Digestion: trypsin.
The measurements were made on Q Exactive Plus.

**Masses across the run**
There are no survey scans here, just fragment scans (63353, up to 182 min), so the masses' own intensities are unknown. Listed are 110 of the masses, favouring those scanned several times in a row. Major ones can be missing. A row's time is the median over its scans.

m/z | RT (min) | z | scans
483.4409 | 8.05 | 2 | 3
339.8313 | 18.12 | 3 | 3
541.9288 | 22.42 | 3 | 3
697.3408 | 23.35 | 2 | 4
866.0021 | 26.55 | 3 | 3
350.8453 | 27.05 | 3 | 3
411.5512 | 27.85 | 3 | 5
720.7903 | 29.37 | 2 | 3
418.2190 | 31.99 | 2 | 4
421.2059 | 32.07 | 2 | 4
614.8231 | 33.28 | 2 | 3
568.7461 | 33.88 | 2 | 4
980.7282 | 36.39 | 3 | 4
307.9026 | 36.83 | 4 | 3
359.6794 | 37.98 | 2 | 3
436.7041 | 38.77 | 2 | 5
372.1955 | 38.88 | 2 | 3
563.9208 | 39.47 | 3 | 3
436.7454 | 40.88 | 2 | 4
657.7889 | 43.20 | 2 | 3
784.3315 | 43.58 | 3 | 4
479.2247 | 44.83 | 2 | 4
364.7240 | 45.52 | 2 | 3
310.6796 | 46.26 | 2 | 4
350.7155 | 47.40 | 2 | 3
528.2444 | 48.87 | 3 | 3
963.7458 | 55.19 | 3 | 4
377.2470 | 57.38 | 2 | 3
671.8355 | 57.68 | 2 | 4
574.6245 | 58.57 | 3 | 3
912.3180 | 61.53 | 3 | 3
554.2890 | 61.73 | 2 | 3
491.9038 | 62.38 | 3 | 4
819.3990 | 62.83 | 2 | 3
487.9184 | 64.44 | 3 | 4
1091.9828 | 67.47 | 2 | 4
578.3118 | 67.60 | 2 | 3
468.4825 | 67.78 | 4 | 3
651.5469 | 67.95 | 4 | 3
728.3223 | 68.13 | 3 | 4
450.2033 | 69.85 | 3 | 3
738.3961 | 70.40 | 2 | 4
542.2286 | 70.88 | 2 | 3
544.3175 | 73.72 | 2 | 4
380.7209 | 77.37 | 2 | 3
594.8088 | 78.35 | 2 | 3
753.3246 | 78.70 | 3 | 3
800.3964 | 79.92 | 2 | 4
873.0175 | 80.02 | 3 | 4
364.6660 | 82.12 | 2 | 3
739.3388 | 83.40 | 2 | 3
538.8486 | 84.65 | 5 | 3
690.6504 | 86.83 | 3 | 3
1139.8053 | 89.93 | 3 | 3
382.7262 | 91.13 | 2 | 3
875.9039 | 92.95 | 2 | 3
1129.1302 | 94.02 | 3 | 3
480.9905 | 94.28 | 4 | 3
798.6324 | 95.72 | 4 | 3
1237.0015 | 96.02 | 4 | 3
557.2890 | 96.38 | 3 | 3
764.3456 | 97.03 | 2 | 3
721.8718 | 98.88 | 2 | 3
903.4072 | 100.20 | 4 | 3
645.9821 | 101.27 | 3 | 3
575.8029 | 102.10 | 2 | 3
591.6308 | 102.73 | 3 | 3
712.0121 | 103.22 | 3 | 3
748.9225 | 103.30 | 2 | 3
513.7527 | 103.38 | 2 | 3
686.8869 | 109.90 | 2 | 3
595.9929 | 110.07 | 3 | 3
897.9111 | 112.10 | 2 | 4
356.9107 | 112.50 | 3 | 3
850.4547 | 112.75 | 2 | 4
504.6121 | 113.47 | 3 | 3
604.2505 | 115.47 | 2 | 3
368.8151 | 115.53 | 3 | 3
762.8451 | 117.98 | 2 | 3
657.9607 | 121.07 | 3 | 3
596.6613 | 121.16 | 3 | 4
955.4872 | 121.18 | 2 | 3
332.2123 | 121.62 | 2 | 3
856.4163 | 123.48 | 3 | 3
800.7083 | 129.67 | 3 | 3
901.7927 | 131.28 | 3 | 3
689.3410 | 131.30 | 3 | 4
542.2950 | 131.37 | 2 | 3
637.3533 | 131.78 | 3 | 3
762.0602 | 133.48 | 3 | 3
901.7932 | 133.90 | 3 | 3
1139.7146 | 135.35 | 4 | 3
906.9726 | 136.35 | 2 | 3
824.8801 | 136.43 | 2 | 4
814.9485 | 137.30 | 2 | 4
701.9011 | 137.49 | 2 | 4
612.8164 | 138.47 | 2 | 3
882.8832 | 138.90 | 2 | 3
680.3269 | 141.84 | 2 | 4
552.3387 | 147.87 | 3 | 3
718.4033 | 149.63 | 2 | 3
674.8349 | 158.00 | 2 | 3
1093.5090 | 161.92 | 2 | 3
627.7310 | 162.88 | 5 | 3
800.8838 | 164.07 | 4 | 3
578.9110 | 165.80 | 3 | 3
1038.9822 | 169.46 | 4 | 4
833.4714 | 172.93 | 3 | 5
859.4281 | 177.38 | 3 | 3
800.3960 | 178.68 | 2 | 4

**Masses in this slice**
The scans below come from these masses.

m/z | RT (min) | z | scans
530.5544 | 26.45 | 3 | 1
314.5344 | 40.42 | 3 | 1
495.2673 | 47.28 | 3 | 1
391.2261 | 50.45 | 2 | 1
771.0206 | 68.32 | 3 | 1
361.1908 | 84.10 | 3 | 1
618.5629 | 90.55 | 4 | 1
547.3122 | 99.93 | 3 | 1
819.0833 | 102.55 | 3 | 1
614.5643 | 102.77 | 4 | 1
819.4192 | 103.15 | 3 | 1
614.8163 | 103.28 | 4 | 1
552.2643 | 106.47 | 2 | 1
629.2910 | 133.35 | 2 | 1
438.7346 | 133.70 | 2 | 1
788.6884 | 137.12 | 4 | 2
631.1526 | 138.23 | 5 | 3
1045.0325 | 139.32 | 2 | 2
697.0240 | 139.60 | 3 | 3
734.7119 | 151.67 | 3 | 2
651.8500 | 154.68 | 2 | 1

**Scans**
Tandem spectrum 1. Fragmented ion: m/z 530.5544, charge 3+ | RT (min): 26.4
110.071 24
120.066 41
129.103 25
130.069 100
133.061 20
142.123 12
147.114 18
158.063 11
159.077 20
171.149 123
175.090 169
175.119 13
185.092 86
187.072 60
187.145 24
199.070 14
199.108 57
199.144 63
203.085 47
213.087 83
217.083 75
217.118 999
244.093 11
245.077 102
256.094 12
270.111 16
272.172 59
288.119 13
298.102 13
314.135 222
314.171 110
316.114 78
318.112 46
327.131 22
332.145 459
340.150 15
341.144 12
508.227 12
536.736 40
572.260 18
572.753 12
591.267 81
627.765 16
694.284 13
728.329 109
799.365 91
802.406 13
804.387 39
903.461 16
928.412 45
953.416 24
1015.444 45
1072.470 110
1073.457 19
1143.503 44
Peak identities: y1 +T (120.07), y5 (591.27), y6 +H (728.33), y7 +A (799.37), y8 +E (928.41), y9 +S (1015.44), y9^2 (508.23), y10 +G (1072.47), y10^2 (536.74), y11 +A (1143.50), y11^2 (572.26), y13^2 +DE (694.28), b2 +MA (203.09), b3 +D (318.11), y3-18 (288.12), y12-18^2 (627.77), a2 (175.09), internal-ADE-18 (298.10), internal-ADE (316.11), immonium H (110.07)
Call: MADEAGSEAHREGET
P(correct): 99%
Alternative assignments: none in contention

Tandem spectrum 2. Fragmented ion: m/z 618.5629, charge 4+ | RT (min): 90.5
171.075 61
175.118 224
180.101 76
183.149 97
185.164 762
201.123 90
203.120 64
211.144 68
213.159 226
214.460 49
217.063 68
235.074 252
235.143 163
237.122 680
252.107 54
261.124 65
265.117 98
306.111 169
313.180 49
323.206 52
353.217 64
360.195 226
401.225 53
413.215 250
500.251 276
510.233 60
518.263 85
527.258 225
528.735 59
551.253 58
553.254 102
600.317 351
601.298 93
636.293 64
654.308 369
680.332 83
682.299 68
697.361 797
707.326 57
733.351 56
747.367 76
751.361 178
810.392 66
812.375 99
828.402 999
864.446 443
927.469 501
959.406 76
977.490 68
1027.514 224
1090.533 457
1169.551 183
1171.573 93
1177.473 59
Peak identities: y3 +HEK (413.22), y4 +N (527.26), y6 +GI (697.36), y7 +M (828.40), y8 +V (927.47), y9 +Y (1090.53), y17^2 (977.49), b2 +VI (213.16), b3 +M(+15.99) (360.20), b5 +SA (518.26), b11 (1171.57), y4-17 (510.23), y6-17 (680.33), y7-18 (810.39), b5-18 (500.25), a2 (185.16), internal-PI-28 (183.15), internal-PI (211.14), internal-M(+15.99)S-18 (217.06), internal-M(+15.99)S (235.07), internal-NH (252.11), internal-IM(+15.99) (261.12), internal-M(+15.99)SA (306.11), internal-PPK (323.21), internal-PPKDDT (654.31)
Call: VIM(+15.99)SAPPKDDTPIYVMGINHEK
P(correct): 90%
Alternative assignments: none in contention

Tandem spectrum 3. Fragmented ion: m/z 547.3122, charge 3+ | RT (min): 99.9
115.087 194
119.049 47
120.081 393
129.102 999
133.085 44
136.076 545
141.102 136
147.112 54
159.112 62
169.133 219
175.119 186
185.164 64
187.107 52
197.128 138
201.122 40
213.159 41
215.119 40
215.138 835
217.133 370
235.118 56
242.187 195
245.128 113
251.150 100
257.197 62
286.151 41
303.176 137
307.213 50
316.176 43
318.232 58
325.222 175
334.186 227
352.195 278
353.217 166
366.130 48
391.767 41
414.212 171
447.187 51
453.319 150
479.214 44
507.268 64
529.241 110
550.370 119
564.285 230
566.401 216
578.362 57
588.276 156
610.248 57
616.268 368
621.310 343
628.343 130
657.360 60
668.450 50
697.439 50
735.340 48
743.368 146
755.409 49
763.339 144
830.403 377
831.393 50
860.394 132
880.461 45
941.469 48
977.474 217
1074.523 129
Peak identities: y2 +PV (215.14), y3 +H (352.20), y5 +YI (628.34), y6 +D (743.37), y7 +S (830.40), y8 +F (977.47), y9 +P (1074.52), b2 +LK (242.19), b5 +KPV (566.40), y2-18 (197.13), y3-18 (334.19), y13-17^2 (755.41), internal-KPV (325.22), internal-SDY (366.13), internal-YIH (414.21), internal-PFSD (447.19), internal-KKPV (453.32), internal-SDYI (479.21), internal-DYIH (529.24), internal-PFSDY (610.25), immonium F (120.08), immonium Y (136.08)
Call: LKKPVPFSDYIHPV
P(correct): 99%
Alternative assignments: none in contention

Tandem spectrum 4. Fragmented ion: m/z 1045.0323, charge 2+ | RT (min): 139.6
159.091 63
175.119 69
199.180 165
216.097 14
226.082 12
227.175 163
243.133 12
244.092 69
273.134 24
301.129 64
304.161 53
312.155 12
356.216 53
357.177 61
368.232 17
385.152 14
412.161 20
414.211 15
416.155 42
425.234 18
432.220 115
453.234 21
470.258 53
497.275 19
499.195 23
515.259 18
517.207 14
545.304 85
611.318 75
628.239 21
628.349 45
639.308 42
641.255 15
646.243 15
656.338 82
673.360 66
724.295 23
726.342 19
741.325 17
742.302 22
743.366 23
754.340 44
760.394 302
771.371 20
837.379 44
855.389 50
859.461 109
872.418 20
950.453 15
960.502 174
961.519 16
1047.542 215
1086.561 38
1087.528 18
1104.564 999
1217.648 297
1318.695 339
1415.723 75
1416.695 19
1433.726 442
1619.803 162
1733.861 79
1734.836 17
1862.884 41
Peak identities: y1 +R (175.12), y2 +E (304.16), y3 +Q (432.22), y4 +L (545.30), y5 +Q (673.36), y6 +S (760.39), y7 +V (859.46), y8 +T (960.50), y9 +S (1047.54), y10 +G (1104.56), y11 +L (1217.65), y12 +T (1318.70), y13 +D (1433.73), y14 +W (1619.80), y15 +N (1733.86), y16 +E (1862.88), b2 +LL (227.18), b3 +E (356.22), b4 +N (470.26), b5 +W (656.34), b6 +D (771.37), b7 +T (872.42), b13 (1416.70), y3-18 (414.21), y6-17 (743.37), y10-18 (1086.56), y10-17 (1087.53), y13-18 (1415.72), b4-17 (453.23), b5-17 (639.31), b6-17 (754.34), b7-17 (855.39), a2 (199.18), a5 (628.35), internal-SQ (216.10), internal-EN-18 (226.08), internal-LE (243.13), internal-EN (244.09), internal-NW-28 (273.13), internal-NW (301.13), internal-LEN (357.18), internal-NWD (416.16), internal-NWDT (517.21), immonium W (159.09)
Call: LLENWDTLGSTVSQLQER
P(correct): 99%
Alternative assignments: none in contention

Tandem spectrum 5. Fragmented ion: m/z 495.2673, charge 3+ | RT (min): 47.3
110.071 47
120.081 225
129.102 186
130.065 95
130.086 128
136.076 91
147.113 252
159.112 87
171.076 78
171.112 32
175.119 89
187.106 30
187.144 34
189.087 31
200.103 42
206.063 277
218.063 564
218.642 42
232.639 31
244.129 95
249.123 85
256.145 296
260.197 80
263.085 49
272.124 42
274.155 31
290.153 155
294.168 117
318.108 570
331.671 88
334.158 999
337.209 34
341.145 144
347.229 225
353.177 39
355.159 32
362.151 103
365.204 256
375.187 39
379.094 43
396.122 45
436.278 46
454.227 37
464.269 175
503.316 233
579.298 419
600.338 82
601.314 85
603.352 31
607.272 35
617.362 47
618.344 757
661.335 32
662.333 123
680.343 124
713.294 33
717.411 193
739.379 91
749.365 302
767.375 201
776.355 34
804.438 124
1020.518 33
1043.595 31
Peak identities: y1 +K (147.11), y2 +I (260.20), y3 +S (347.23), y5 +GV (503.32), y6 +N(+0.98) (618.34), y7 +V (717.41), y8 +S (804.44), y10 +DT (1020.52), b2 +RH (294.17), b3 +A (365.20), b4 +V (464.27), b4^2 (232.64), b5 +D (579.30), b5^2 (290.15), b6 +T (680.34), b7 +S (767.38), y1-18 (129.10), y1-17 (130.09), y6-18 (600.34), y6-17 (601.31), b6-18 (662.33), b6-18^2 (331.67), b7-18 (749.37), b7-18^2 (375.19), a3 (337.21), a4 (436.28), a7 (739.38), internal-SV-28 (159.11), internal-TS-18 (171.08), internal-AV (171.11), internal-SV (187.11), internal-TS (189.09), internal-GVS (244.13), internal-VN(+0.98)G (272.12), immonium H (110.07)
Call: RHAVDTSVN(+0.98)GVSIK
P(correct): 99%
Alternative assignments: none in contention

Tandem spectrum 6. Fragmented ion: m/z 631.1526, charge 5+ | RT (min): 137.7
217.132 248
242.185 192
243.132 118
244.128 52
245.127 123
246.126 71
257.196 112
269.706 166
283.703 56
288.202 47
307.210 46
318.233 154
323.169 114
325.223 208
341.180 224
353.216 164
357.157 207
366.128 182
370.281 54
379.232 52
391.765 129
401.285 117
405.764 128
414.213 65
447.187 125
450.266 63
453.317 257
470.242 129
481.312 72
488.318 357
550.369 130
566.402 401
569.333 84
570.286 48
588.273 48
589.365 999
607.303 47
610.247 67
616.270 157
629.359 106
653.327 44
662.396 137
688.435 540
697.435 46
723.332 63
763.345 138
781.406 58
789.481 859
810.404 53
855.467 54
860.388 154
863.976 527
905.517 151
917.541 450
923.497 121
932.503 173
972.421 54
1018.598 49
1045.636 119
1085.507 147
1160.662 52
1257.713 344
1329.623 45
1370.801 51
Peak identities: y2 +LR (288.20), y3 +L (401.29), y4 +S (488.32), y5 +T (589.37), y6 +V (688.44), y7 +T (789.48), y8 +Q (917.54), y9 +K (1045.64), y10 +D (1160.66), y11 +P (1257.71), y11^2 (629.36), y12 +L (1370.80), y15^2 +PVC(+57.02) (863.98), y16^2 +H (932.50), y20^3 (781.41), b2 +LK (242.19), b3 +K (370.28), b5 +PV (566.40), b5^2 (283.70), b7^2 +PF (405.76), y8-18^2 (450.27), y15-17^2 (855.47), y16-18^2 (923.50), internal-PF-28 (217.13), internal-DK (244.13), internal-PF (245.13), internal-KK (257.20), internal-KPV (325.22), internal-PDK (341.18), internal-PVC(+57.02) (357.16), internal-SDY (366.13), internal-YIH (414.21), internal-PFSD (447.19), internal-KKPV (453.32), internal-PVC(+57.02)L (470.24), internal-PDKQT (570.29), internal-PFSDY (610.25), internal-PFSDYI (723.33)
Call: LKKPVPFSDYIHPVC(+57.02)LPDKQTVTSLLR
P(correct): 99%
Alternative assignments: none in contention

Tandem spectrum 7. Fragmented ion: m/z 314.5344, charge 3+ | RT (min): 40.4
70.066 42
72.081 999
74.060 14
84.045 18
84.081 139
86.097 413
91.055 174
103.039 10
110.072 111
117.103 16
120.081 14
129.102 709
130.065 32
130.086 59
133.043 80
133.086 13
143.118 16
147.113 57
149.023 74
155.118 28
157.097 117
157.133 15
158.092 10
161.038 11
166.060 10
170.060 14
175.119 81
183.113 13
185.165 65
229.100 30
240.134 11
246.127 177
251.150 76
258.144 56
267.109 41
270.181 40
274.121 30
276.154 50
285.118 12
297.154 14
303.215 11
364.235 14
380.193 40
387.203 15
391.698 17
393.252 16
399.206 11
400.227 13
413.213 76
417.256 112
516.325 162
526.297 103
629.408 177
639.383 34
Peak identities: y1 +R (175.12), y2 +K (303.22), y3 +N (417.26), y4 +V (516.33), y5 +L (629.41), y7^2 +GV (393.25), b2 +GV (157.10), b7 (639.38), y1-17 (158.09), y3-17 (400.23), a2 (129.10), internal-GVL (270.18), immonium V (72.08), immonium K-17 (84.08), immonium L/I (86.10)
Call: GVGVLVNKR
P(correct): 99%
Alternative assignments: none in contention

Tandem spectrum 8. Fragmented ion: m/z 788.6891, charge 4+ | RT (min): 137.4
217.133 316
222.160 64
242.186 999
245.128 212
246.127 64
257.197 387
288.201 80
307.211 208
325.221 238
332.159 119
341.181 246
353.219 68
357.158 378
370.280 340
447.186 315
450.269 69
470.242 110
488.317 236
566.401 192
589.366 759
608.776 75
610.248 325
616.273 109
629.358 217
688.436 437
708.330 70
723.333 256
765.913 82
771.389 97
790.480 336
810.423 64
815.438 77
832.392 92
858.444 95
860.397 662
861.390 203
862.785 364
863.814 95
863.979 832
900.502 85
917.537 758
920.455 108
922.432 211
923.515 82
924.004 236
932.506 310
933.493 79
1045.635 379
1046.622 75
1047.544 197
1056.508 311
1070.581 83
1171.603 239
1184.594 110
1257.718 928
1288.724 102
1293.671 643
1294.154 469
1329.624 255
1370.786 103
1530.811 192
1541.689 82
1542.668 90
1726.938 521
The same neutral mass as scan 6, in a different charge state and at about the same time. Recurring here: scan 6's y6, y8, y9, y11, y11^2, y12, y15^2 and y16^2.
Peak identities: y2 +LR (288.20), y4 +SL (488.32), y5 +T (589.37), y6 +V (688.44), y8 +QT (917.54), y9 +K (1045.64), y11 +PD (1257.72), y11^2 (629.36), y12 +L (1370.79), y13 +C(+57.02) (1530.81), y13^2 (765.91), y14^2 +V (815.44), y15 +P (1726.94), y15^2 (863.98), y16^2 +H (932.51), y18^2 +YI (1070.58), y20^2 +SD (1171.60), y22^2 +PF (1293.67), y22^3 (862.79), b2 +LK (242.19), b3 +K (370.28), b5 +PV (566.40), b11 (1288.72), y8-17 (900.50), y8-18^2 (450.27), y16-18^2 (923.52), y16-17^2 (924.00), internal-PF-28 (217.13), internal-PF (245.13), internal-KK (257.20), internal-KPV (325.22), internal-PFS (332.16), internal-PDK (341.18), internal-PVC(+57.02) (357.16), internal-PFSD (447.19), internal-PVC(+57.02)L (470.24), internal-PFSDY (610.25), internal-PFSDYI (723.33)
Call: LKKPVPFSDYIHPVC(+57.02)LPDKQTVTSLLR
P(correct): 99%
Alternative assignments: none in contention

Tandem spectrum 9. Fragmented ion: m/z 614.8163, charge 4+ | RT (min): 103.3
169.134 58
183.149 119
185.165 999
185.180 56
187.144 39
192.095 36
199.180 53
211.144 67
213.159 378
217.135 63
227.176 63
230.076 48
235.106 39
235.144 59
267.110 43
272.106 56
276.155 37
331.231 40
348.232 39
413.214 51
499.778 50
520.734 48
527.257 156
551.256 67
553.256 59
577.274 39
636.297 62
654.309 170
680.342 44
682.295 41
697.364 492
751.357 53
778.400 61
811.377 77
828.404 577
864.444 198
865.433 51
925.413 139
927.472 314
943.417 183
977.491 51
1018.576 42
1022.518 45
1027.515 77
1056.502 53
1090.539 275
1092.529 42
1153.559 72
Peak identities: y2 +EK (276.16), y3 +H (413.21), y4 +N (527.26), y6 +GI (697.36), y7 +M (828.40), y8 +V (927.47), y9 +Y (1090.54), y17^2 (977.49), b2 +VI (213.16), y6-17 (680.34), y7-17 (811.38), a2 (185.17), internal-PI-28 (183.15), internal-PI (211.14), internal-HE (267.11), internal-PPKDDT (654.31)
Call: VIMSAPPKDDTPIYVMGINHEK picked at isotope +1
P(correct): 90%
Alternative assignments: none in contention

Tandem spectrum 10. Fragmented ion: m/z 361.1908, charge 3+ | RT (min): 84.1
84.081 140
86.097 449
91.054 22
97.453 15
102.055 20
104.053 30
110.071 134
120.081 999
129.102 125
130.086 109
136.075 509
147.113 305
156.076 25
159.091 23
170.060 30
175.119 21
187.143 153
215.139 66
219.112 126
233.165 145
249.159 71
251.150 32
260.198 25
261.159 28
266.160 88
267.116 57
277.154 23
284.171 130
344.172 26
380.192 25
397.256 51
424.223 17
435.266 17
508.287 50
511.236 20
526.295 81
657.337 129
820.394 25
Peak identities: y1 +K (147.11), y2 +H (284.17), y3 +I (397.26), y4 +E (526.30), y5 +M (657.34), y6 +Y (820.39), b2 +FL (261.16), b3 +Y (424.22), y1-18 (129.10), y1-17 (130.09), y2-18 (266.16), y4-18 (508.29), a2 (233.17), internal-LY-28 (249.16), internal-IH (251.15), internal-LY (277.15), internal-EIH (380.19), immonium K-17 (84.08), immonium L/I (86.10), immonium E (102.06), immonium M (104.05), immonium H (110.07), immonium F (120.08), immonium Y (136.08)
Call: FLYMEIHK picked at isotope +1
P(correct): 99%
Alternative assignments: none in contention

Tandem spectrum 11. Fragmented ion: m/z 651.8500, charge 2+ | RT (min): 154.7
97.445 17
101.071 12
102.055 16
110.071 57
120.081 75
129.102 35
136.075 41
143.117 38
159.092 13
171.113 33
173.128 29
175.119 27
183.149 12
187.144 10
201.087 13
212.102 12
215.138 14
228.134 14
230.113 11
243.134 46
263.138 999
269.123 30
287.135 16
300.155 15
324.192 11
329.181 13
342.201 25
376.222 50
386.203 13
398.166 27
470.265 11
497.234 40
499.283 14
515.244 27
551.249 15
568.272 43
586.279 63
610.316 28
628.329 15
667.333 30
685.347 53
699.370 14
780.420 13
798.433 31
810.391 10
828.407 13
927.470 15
Peak identities: y2 +PF (263.14), y3 +L (376.22), b2 +VA (171.11), b3 +E (300.16), b6 +GTQ (586.28), b7 +V (685.35), b8 +L (798.43), b9 +E (927.47), b6-18 (568.27), b7-18 (667.33), b8-18 (780.42), a2 (143.12), internal-AE (201.09), internal-TQ-18 (212.10), internal-LE-28 (215.14), internal-QV (228.13), internal-TQ (230.11), internal-LE (243.13), internal-GTQ-18 (269.12), internal-GTQ (287.14), internal-VLE-18 (324.19), internal-TQV (329.18), internal-VLE (342.20), internal-GTQV (386.20), immonium Q (101.07), immonium E (102.06), immonium F (120.08)
Call: VAEGTQVLELPF
P(correct): 99%
Alternative assignments: none in contention

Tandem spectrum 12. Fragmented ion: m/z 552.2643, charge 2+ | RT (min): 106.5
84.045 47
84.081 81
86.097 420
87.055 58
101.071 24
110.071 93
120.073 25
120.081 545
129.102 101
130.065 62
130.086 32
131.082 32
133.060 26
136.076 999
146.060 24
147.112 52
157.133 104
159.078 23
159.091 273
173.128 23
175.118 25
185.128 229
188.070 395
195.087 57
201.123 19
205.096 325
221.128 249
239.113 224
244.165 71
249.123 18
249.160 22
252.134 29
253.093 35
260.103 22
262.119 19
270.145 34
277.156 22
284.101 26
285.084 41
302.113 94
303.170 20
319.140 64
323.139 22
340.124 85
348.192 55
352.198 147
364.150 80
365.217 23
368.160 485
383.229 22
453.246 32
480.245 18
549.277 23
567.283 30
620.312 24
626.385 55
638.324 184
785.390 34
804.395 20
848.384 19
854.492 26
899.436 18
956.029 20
Peak identities: y1 +W (205.10), y2 +N (319.14), b2 +TH (239.11), b3 +I (352.20), b4 +T (453.25), b5 +N (567.28), b6 +A (638.32), b7 +F (785.39), b8 +N (899.44), y2-17 (302.11), y7-17 (848.38), b5-18 (549.28), b6-18 (620.31), immonium L/I (86.10), immonium N (87.06), immonium H (110.07), immonium F (120.08), immonium W (159.09)
Call: THITNAFNW
P(correct): 99%
Alternative assignments: none in contention

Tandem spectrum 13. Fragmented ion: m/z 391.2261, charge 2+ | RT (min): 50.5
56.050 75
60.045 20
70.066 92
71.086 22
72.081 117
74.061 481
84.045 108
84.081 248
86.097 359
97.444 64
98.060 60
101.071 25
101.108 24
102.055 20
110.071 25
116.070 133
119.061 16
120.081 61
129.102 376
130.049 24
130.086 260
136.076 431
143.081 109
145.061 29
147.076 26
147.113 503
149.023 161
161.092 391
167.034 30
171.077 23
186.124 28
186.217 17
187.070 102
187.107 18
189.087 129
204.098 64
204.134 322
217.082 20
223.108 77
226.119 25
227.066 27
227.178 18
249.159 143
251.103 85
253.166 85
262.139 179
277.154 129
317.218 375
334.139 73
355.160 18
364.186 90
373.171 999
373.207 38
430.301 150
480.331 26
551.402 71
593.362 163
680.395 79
Peak identities: y1 +K (147.11), y2 +G (204.13), y3 +I (317.22), y4 +I (430.30), y5 +Y (593.36), y6 +S (680.40), b2 +TS (189.09), y1-18 (129.10), y1-17 (130.09), y2-18 (186.12), y2-17 (187.11), b2-18 (171.08), b3-18 (334.14), a1 (74.06), a2 (161.09), internal-SY-28 (223.11), internal-YI-28 (249.16), internal-SY (251.10), internal-YI (277.15), internal-SYI (364.19), immonium S (60.05), immonium K-17 (84.08), immonium L/I (86.10), immonium K (101.11), immonium Y (136.08)
Call: TSYIIGK
P(correct): 99%
Alternative assignments: none in contention

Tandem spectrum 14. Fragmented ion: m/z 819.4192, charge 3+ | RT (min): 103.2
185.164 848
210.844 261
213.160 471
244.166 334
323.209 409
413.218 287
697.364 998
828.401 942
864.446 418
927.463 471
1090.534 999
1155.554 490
Peak identities: y3 +HEK (413.22), y6 +GIN (697.36), y7 +M (828.40), y8 +V (927.46), y9 +Y (1090.53), b2 +VI (213.16), b11 (1155.55), a2 (185.16), internal-PPK (323.21)
Call: VIMSAPPKDDTPIYVMGINHEK picked at isotope +1
P(correct): 90%
Alternative assignments: none in contention

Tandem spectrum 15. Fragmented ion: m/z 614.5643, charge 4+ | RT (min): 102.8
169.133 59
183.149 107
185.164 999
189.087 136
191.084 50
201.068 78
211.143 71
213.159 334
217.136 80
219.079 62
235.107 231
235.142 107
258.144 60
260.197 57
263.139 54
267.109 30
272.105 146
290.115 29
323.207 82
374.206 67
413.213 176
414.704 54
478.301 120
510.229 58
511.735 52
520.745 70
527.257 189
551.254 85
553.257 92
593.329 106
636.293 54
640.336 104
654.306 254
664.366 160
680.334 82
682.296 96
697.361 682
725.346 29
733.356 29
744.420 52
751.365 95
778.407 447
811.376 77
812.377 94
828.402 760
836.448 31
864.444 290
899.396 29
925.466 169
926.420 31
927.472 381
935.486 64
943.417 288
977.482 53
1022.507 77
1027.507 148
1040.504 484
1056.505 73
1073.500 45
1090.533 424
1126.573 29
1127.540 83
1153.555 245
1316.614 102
Compared with scan 2, this peptide measures about 15.99 Da lighter. The peaks in common include scan 2's b2, y3, y4, y6, y7, y8, y9 and y17^2.
Peak identities: y3 +HEK (413.21), y4 +N (527.26), y5 +I (640.34), y6 +G (697.36), y7 +M (828.40), y7^2 (414.70), y8 +V (927.47), y9 +Y (1090.53), y17^2 (977.48), b2 +VI (213.16), y2-18 (258.14), y4-17 (510.23), y6-17 (680.33), y7-17 (811.38), y9-17 (1073.50), a2 (185.16), internal-PI-28 (183.15), internal-MS-28 (191.08), internal-MS-18 (201.07), internal-PI (211.14), internal-MS (219.08), internal-YV-28 (235.14), internal-YV (263.14), internal-HE (267.11), internal-MSA-18 (272.11), internal-MSA (290.12), internal-PPK (323.21), internal-PIY (374.21), internal-PPKDD (553.26), internal-PPKDDT (654.31)
Call: VIMSAPPKDDTPIYVMGINHEK
P(correct): 90%
Alternative assignments: none in contention

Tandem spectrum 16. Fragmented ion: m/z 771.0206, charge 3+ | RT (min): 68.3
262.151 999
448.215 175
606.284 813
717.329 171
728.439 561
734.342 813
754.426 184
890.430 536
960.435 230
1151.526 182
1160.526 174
Peak identities: y2 +SR (262.15), y4 +AD (448.22), y6 +GT (606.28), y7 +Q (734.34), y9 +GV (890.43), y12 +SSS (1151.53), b9 (1160.53)
Call: KYVYNYEAESSSGVQGTADSR
P(correct): 90%
Alternative assignments: none in contention

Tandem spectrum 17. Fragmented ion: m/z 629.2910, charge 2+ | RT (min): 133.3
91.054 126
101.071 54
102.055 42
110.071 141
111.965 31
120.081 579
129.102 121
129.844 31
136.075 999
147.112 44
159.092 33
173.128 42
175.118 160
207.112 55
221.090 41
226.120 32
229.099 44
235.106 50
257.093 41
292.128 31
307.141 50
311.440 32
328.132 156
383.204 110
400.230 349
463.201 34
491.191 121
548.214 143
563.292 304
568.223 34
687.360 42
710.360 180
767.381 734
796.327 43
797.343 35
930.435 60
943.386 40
Peak identities: y1 +R (175.12), y3 +PQ (400.23), y4 +Y (563.29), y5 +F (710.36), y6 +G (767.38), y7 +Y (930.44), b2 +C(+39.99)L (257.09), b3 +A (328.13), b4 +Y (491.19), b5 +G (548.21), y3-17 (383.20), a2 (229.10), a4 (463.20), internal-AY-28 (207.11), internal-YG (221.09), internal-PQ (226.12), internal-AY (235.11), internal-AYG (292.13), immonium Q (101.07), immonium F (120.08), immonium Y (136.08)
Call: C(+39.99)LAYGFYPQR
P(correct): 75%
Alternative assignments: other, 25%

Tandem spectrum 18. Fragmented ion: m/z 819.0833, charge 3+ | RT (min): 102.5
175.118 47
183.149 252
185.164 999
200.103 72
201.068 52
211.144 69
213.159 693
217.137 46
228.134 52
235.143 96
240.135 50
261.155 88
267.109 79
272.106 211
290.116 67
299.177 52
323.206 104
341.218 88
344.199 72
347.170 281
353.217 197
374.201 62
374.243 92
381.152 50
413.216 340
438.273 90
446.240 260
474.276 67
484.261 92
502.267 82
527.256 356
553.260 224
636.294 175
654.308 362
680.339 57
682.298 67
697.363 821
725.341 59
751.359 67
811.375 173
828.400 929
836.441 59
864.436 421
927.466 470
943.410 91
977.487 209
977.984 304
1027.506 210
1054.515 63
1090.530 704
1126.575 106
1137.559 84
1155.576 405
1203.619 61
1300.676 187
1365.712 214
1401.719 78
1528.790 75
The same neutral mass as scan 15, in a different charge state and at about the same time. Shared peaks include that scan's b2, y3, y4, y6, y7, y8, y9 and y17^2.
Peak identities: y3 +HEK (413.22), y4 +N (527.26), y6 +GI (697.36), y7 +M (828.40), y8 +V (927.47), y9 +Y (1090.53), y10 +I (1203.62), y11 +P (1300.68), y12 +T (1401.72), y17^2 (977.49), b2 +VI (213.16), b3 +M (344.20), b5 +SA (502.27), b10 (1054.52), b11 +T (1155.58), b13 +PI (1365.71), b14 +Y (1528.79), y6-17 (680.34), y7-17 (811.38), b5-18 (484.26), b11-18 (1137.56), a2 (185.16), a5 (474.28), internal-PI-28 (183.15), internal-PI (211.14), internal-IN (228.13), internal-HE (267.11), internal-MSA-18 (272.11), internal-MSA (290.12), internal-PPK (323.21), internal-NHE (381.15), internal-PPKDD (553.26), internal-PPKDDT (654.31), y17^2 iso1 (977.98)
Call: VIMSAPPKDDTPIYVMGINHEK
P(correct): 99%
Alternative assignments: none in contention

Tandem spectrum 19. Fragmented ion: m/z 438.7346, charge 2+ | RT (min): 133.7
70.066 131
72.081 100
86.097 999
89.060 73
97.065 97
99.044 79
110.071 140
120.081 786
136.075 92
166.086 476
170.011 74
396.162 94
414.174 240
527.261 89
Peak identities: y1 +F (166.09), b3 +EFH (414.17), b4 +I (527.26), b3-18 (396.16), immonium L/I (86.10), immonium H (110.07), immonium F (120.08)
Call: EFHIIAF
P(correct): 90%
Alternative assignments: none in contention

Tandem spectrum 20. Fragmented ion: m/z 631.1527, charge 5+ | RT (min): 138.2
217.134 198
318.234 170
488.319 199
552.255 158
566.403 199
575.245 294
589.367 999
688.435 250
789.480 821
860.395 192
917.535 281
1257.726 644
Same neutral mass as scan 8, at another charge. Recurring here: scan 8's b5, y4, y5, y6, y8 and y11.
Peak identities: y4 (488.32), y5 +T (589.37), y6 +V (688.44), y7 +T (789.48), y8 +Q (917.54), y11 +PDK (1257.73), b5 (566.40)
Call: LKKPVPFSDYIHPVC(+57.02)LPDKQTVTSLLR
P(correct): 90%
Alternative assignments: none in contention

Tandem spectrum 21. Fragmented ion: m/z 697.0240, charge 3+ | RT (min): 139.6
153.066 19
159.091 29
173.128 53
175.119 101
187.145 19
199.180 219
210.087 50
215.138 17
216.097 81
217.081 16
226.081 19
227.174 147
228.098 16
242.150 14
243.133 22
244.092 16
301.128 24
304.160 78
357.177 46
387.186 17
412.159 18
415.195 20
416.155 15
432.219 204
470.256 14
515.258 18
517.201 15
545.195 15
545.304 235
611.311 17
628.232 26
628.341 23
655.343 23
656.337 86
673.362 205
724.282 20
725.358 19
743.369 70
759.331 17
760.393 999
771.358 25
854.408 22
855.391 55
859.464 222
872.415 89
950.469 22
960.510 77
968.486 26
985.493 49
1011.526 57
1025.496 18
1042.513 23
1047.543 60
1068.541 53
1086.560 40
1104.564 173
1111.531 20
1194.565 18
The same neutral mass as scan 4, in a different charge state and at about the same time. The peaks in common include that scan's y3, y4, y5, y6, y7, y8, y9 and y10.
Peak identities: y1 +R (175.12), y2 +E (304.16), y3 +Q (432.22), y4 +L (545.30), y5 +Q (673.36), y6 +S (760.39), y7 +V (859.46), y8 +T (960.51), y9 +S (1047.54), y10 +G (1104.56), b2 +LL (227.17), b4 +EN (470.26), b5 +W (656.34), b6 +D (771.36), b7 +T (872.42), b8 +L (985.49), b9 +G (1042.51), y3-17 (415.20), y5-18 (655.34), y6-17 (743.37), y10-18 (1086.56), b7-18 (854.41), b7-17 (855.39), b9-17 (1025.50), b10-18 (1111.53), a2 (199.18), a5 (628.34), internal-TL-28 (187.15), internal-TL (215.14), internal-SQ (216.10), internal-DT (217.08), internal-EN-18 (226.08), internal-QL (242.15), internal-LE (243.13), internal-EN (244.09), internal-NW (301.13), internal-LEN (357.18), internal-DTLG (387.19), internal-NWD (416.16), internal-NWDT (517.20), internal-ENWD (545.20), immonium W (159.09)
Call: LLENWDTLGSTVSQLQER
P(correct): 99%
Alternative assignments: none in contention

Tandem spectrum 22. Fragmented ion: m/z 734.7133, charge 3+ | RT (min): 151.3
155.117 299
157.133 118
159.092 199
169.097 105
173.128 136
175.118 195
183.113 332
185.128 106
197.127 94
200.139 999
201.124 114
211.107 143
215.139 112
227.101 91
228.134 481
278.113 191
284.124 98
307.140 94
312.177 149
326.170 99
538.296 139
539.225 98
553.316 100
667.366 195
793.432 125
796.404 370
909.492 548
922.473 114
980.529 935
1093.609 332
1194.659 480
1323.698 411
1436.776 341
Peak identities: y1 +R (175.12), y5 (553.32), y6 +N (667.37), y7 +E (796.40), y8 +L (909.49), y9 +A (980.53), y10 +L (1093.61), y11 +T (1194.66), y12 +E (1323.70), y13 +L (1436.78), b2 +NL (228.13), y10-18^2 (538.30), y16-17^2 (922.47), b2-17 (211.11), a2 (200.14), internal-LA-28 (157.13), internal-LA (185.13), internal-TL-18 (197.13), internal-TL (215.14), internal-NY (278.11), internal-NYNF (539.23)
Call: NLNYNFLETLALENHGLAR
P(correct): 99%
Alternative assignments: none in contention

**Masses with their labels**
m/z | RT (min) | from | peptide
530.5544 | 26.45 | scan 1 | MADEAGSEAHREGET
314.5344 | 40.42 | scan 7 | GVGVLVNKR
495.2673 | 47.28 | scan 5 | RHAVDTSVN(+0.98)GVSIK
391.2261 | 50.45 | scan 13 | TSYIIGK
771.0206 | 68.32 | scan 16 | KYVYNYEAESSSGVQGTADSR
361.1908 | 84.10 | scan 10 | FLYMEIHK picked at isotope +1
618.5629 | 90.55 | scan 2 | VIM(+15.99)SAPPKDDTPIYVMGINHEK
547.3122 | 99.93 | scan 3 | LKKPVPFSDYIHPV
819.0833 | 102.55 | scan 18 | VIMSAPPKDDTPIYVMGINHEK
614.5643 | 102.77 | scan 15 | VIMSAPPKDDTPIYVMGINHEK
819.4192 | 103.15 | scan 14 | VIMSAPPKDDTPIYVMGINHEK picked at isotope +1
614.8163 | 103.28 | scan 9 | VIMSAPPKDDTPIYVMGINHEK picked at isotope +1
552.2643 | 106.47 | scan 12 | THITNAFNW
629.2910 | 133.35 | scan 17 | C(+39.99)LAYGFYPQR (uncertain)
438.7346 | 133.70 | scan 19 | EFHIIAF
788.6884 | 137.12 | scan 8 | LKKPVPFSDYIHPVC(+57.02)LPDKQTVTSLLR
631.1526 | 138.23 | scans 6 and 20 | LKKPVPFSDYIHPVC(+57.02)LPDKQTVTSLLR
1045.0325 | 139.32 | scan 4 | LLENWDTLGSTVSQLQER
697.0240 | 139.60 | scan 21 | LLENWDTLGSTVSQLQER
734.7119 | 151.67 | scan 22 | NLNYNFLETLALENHGLAR
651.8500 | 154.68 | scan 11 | VAEGTQVLELPF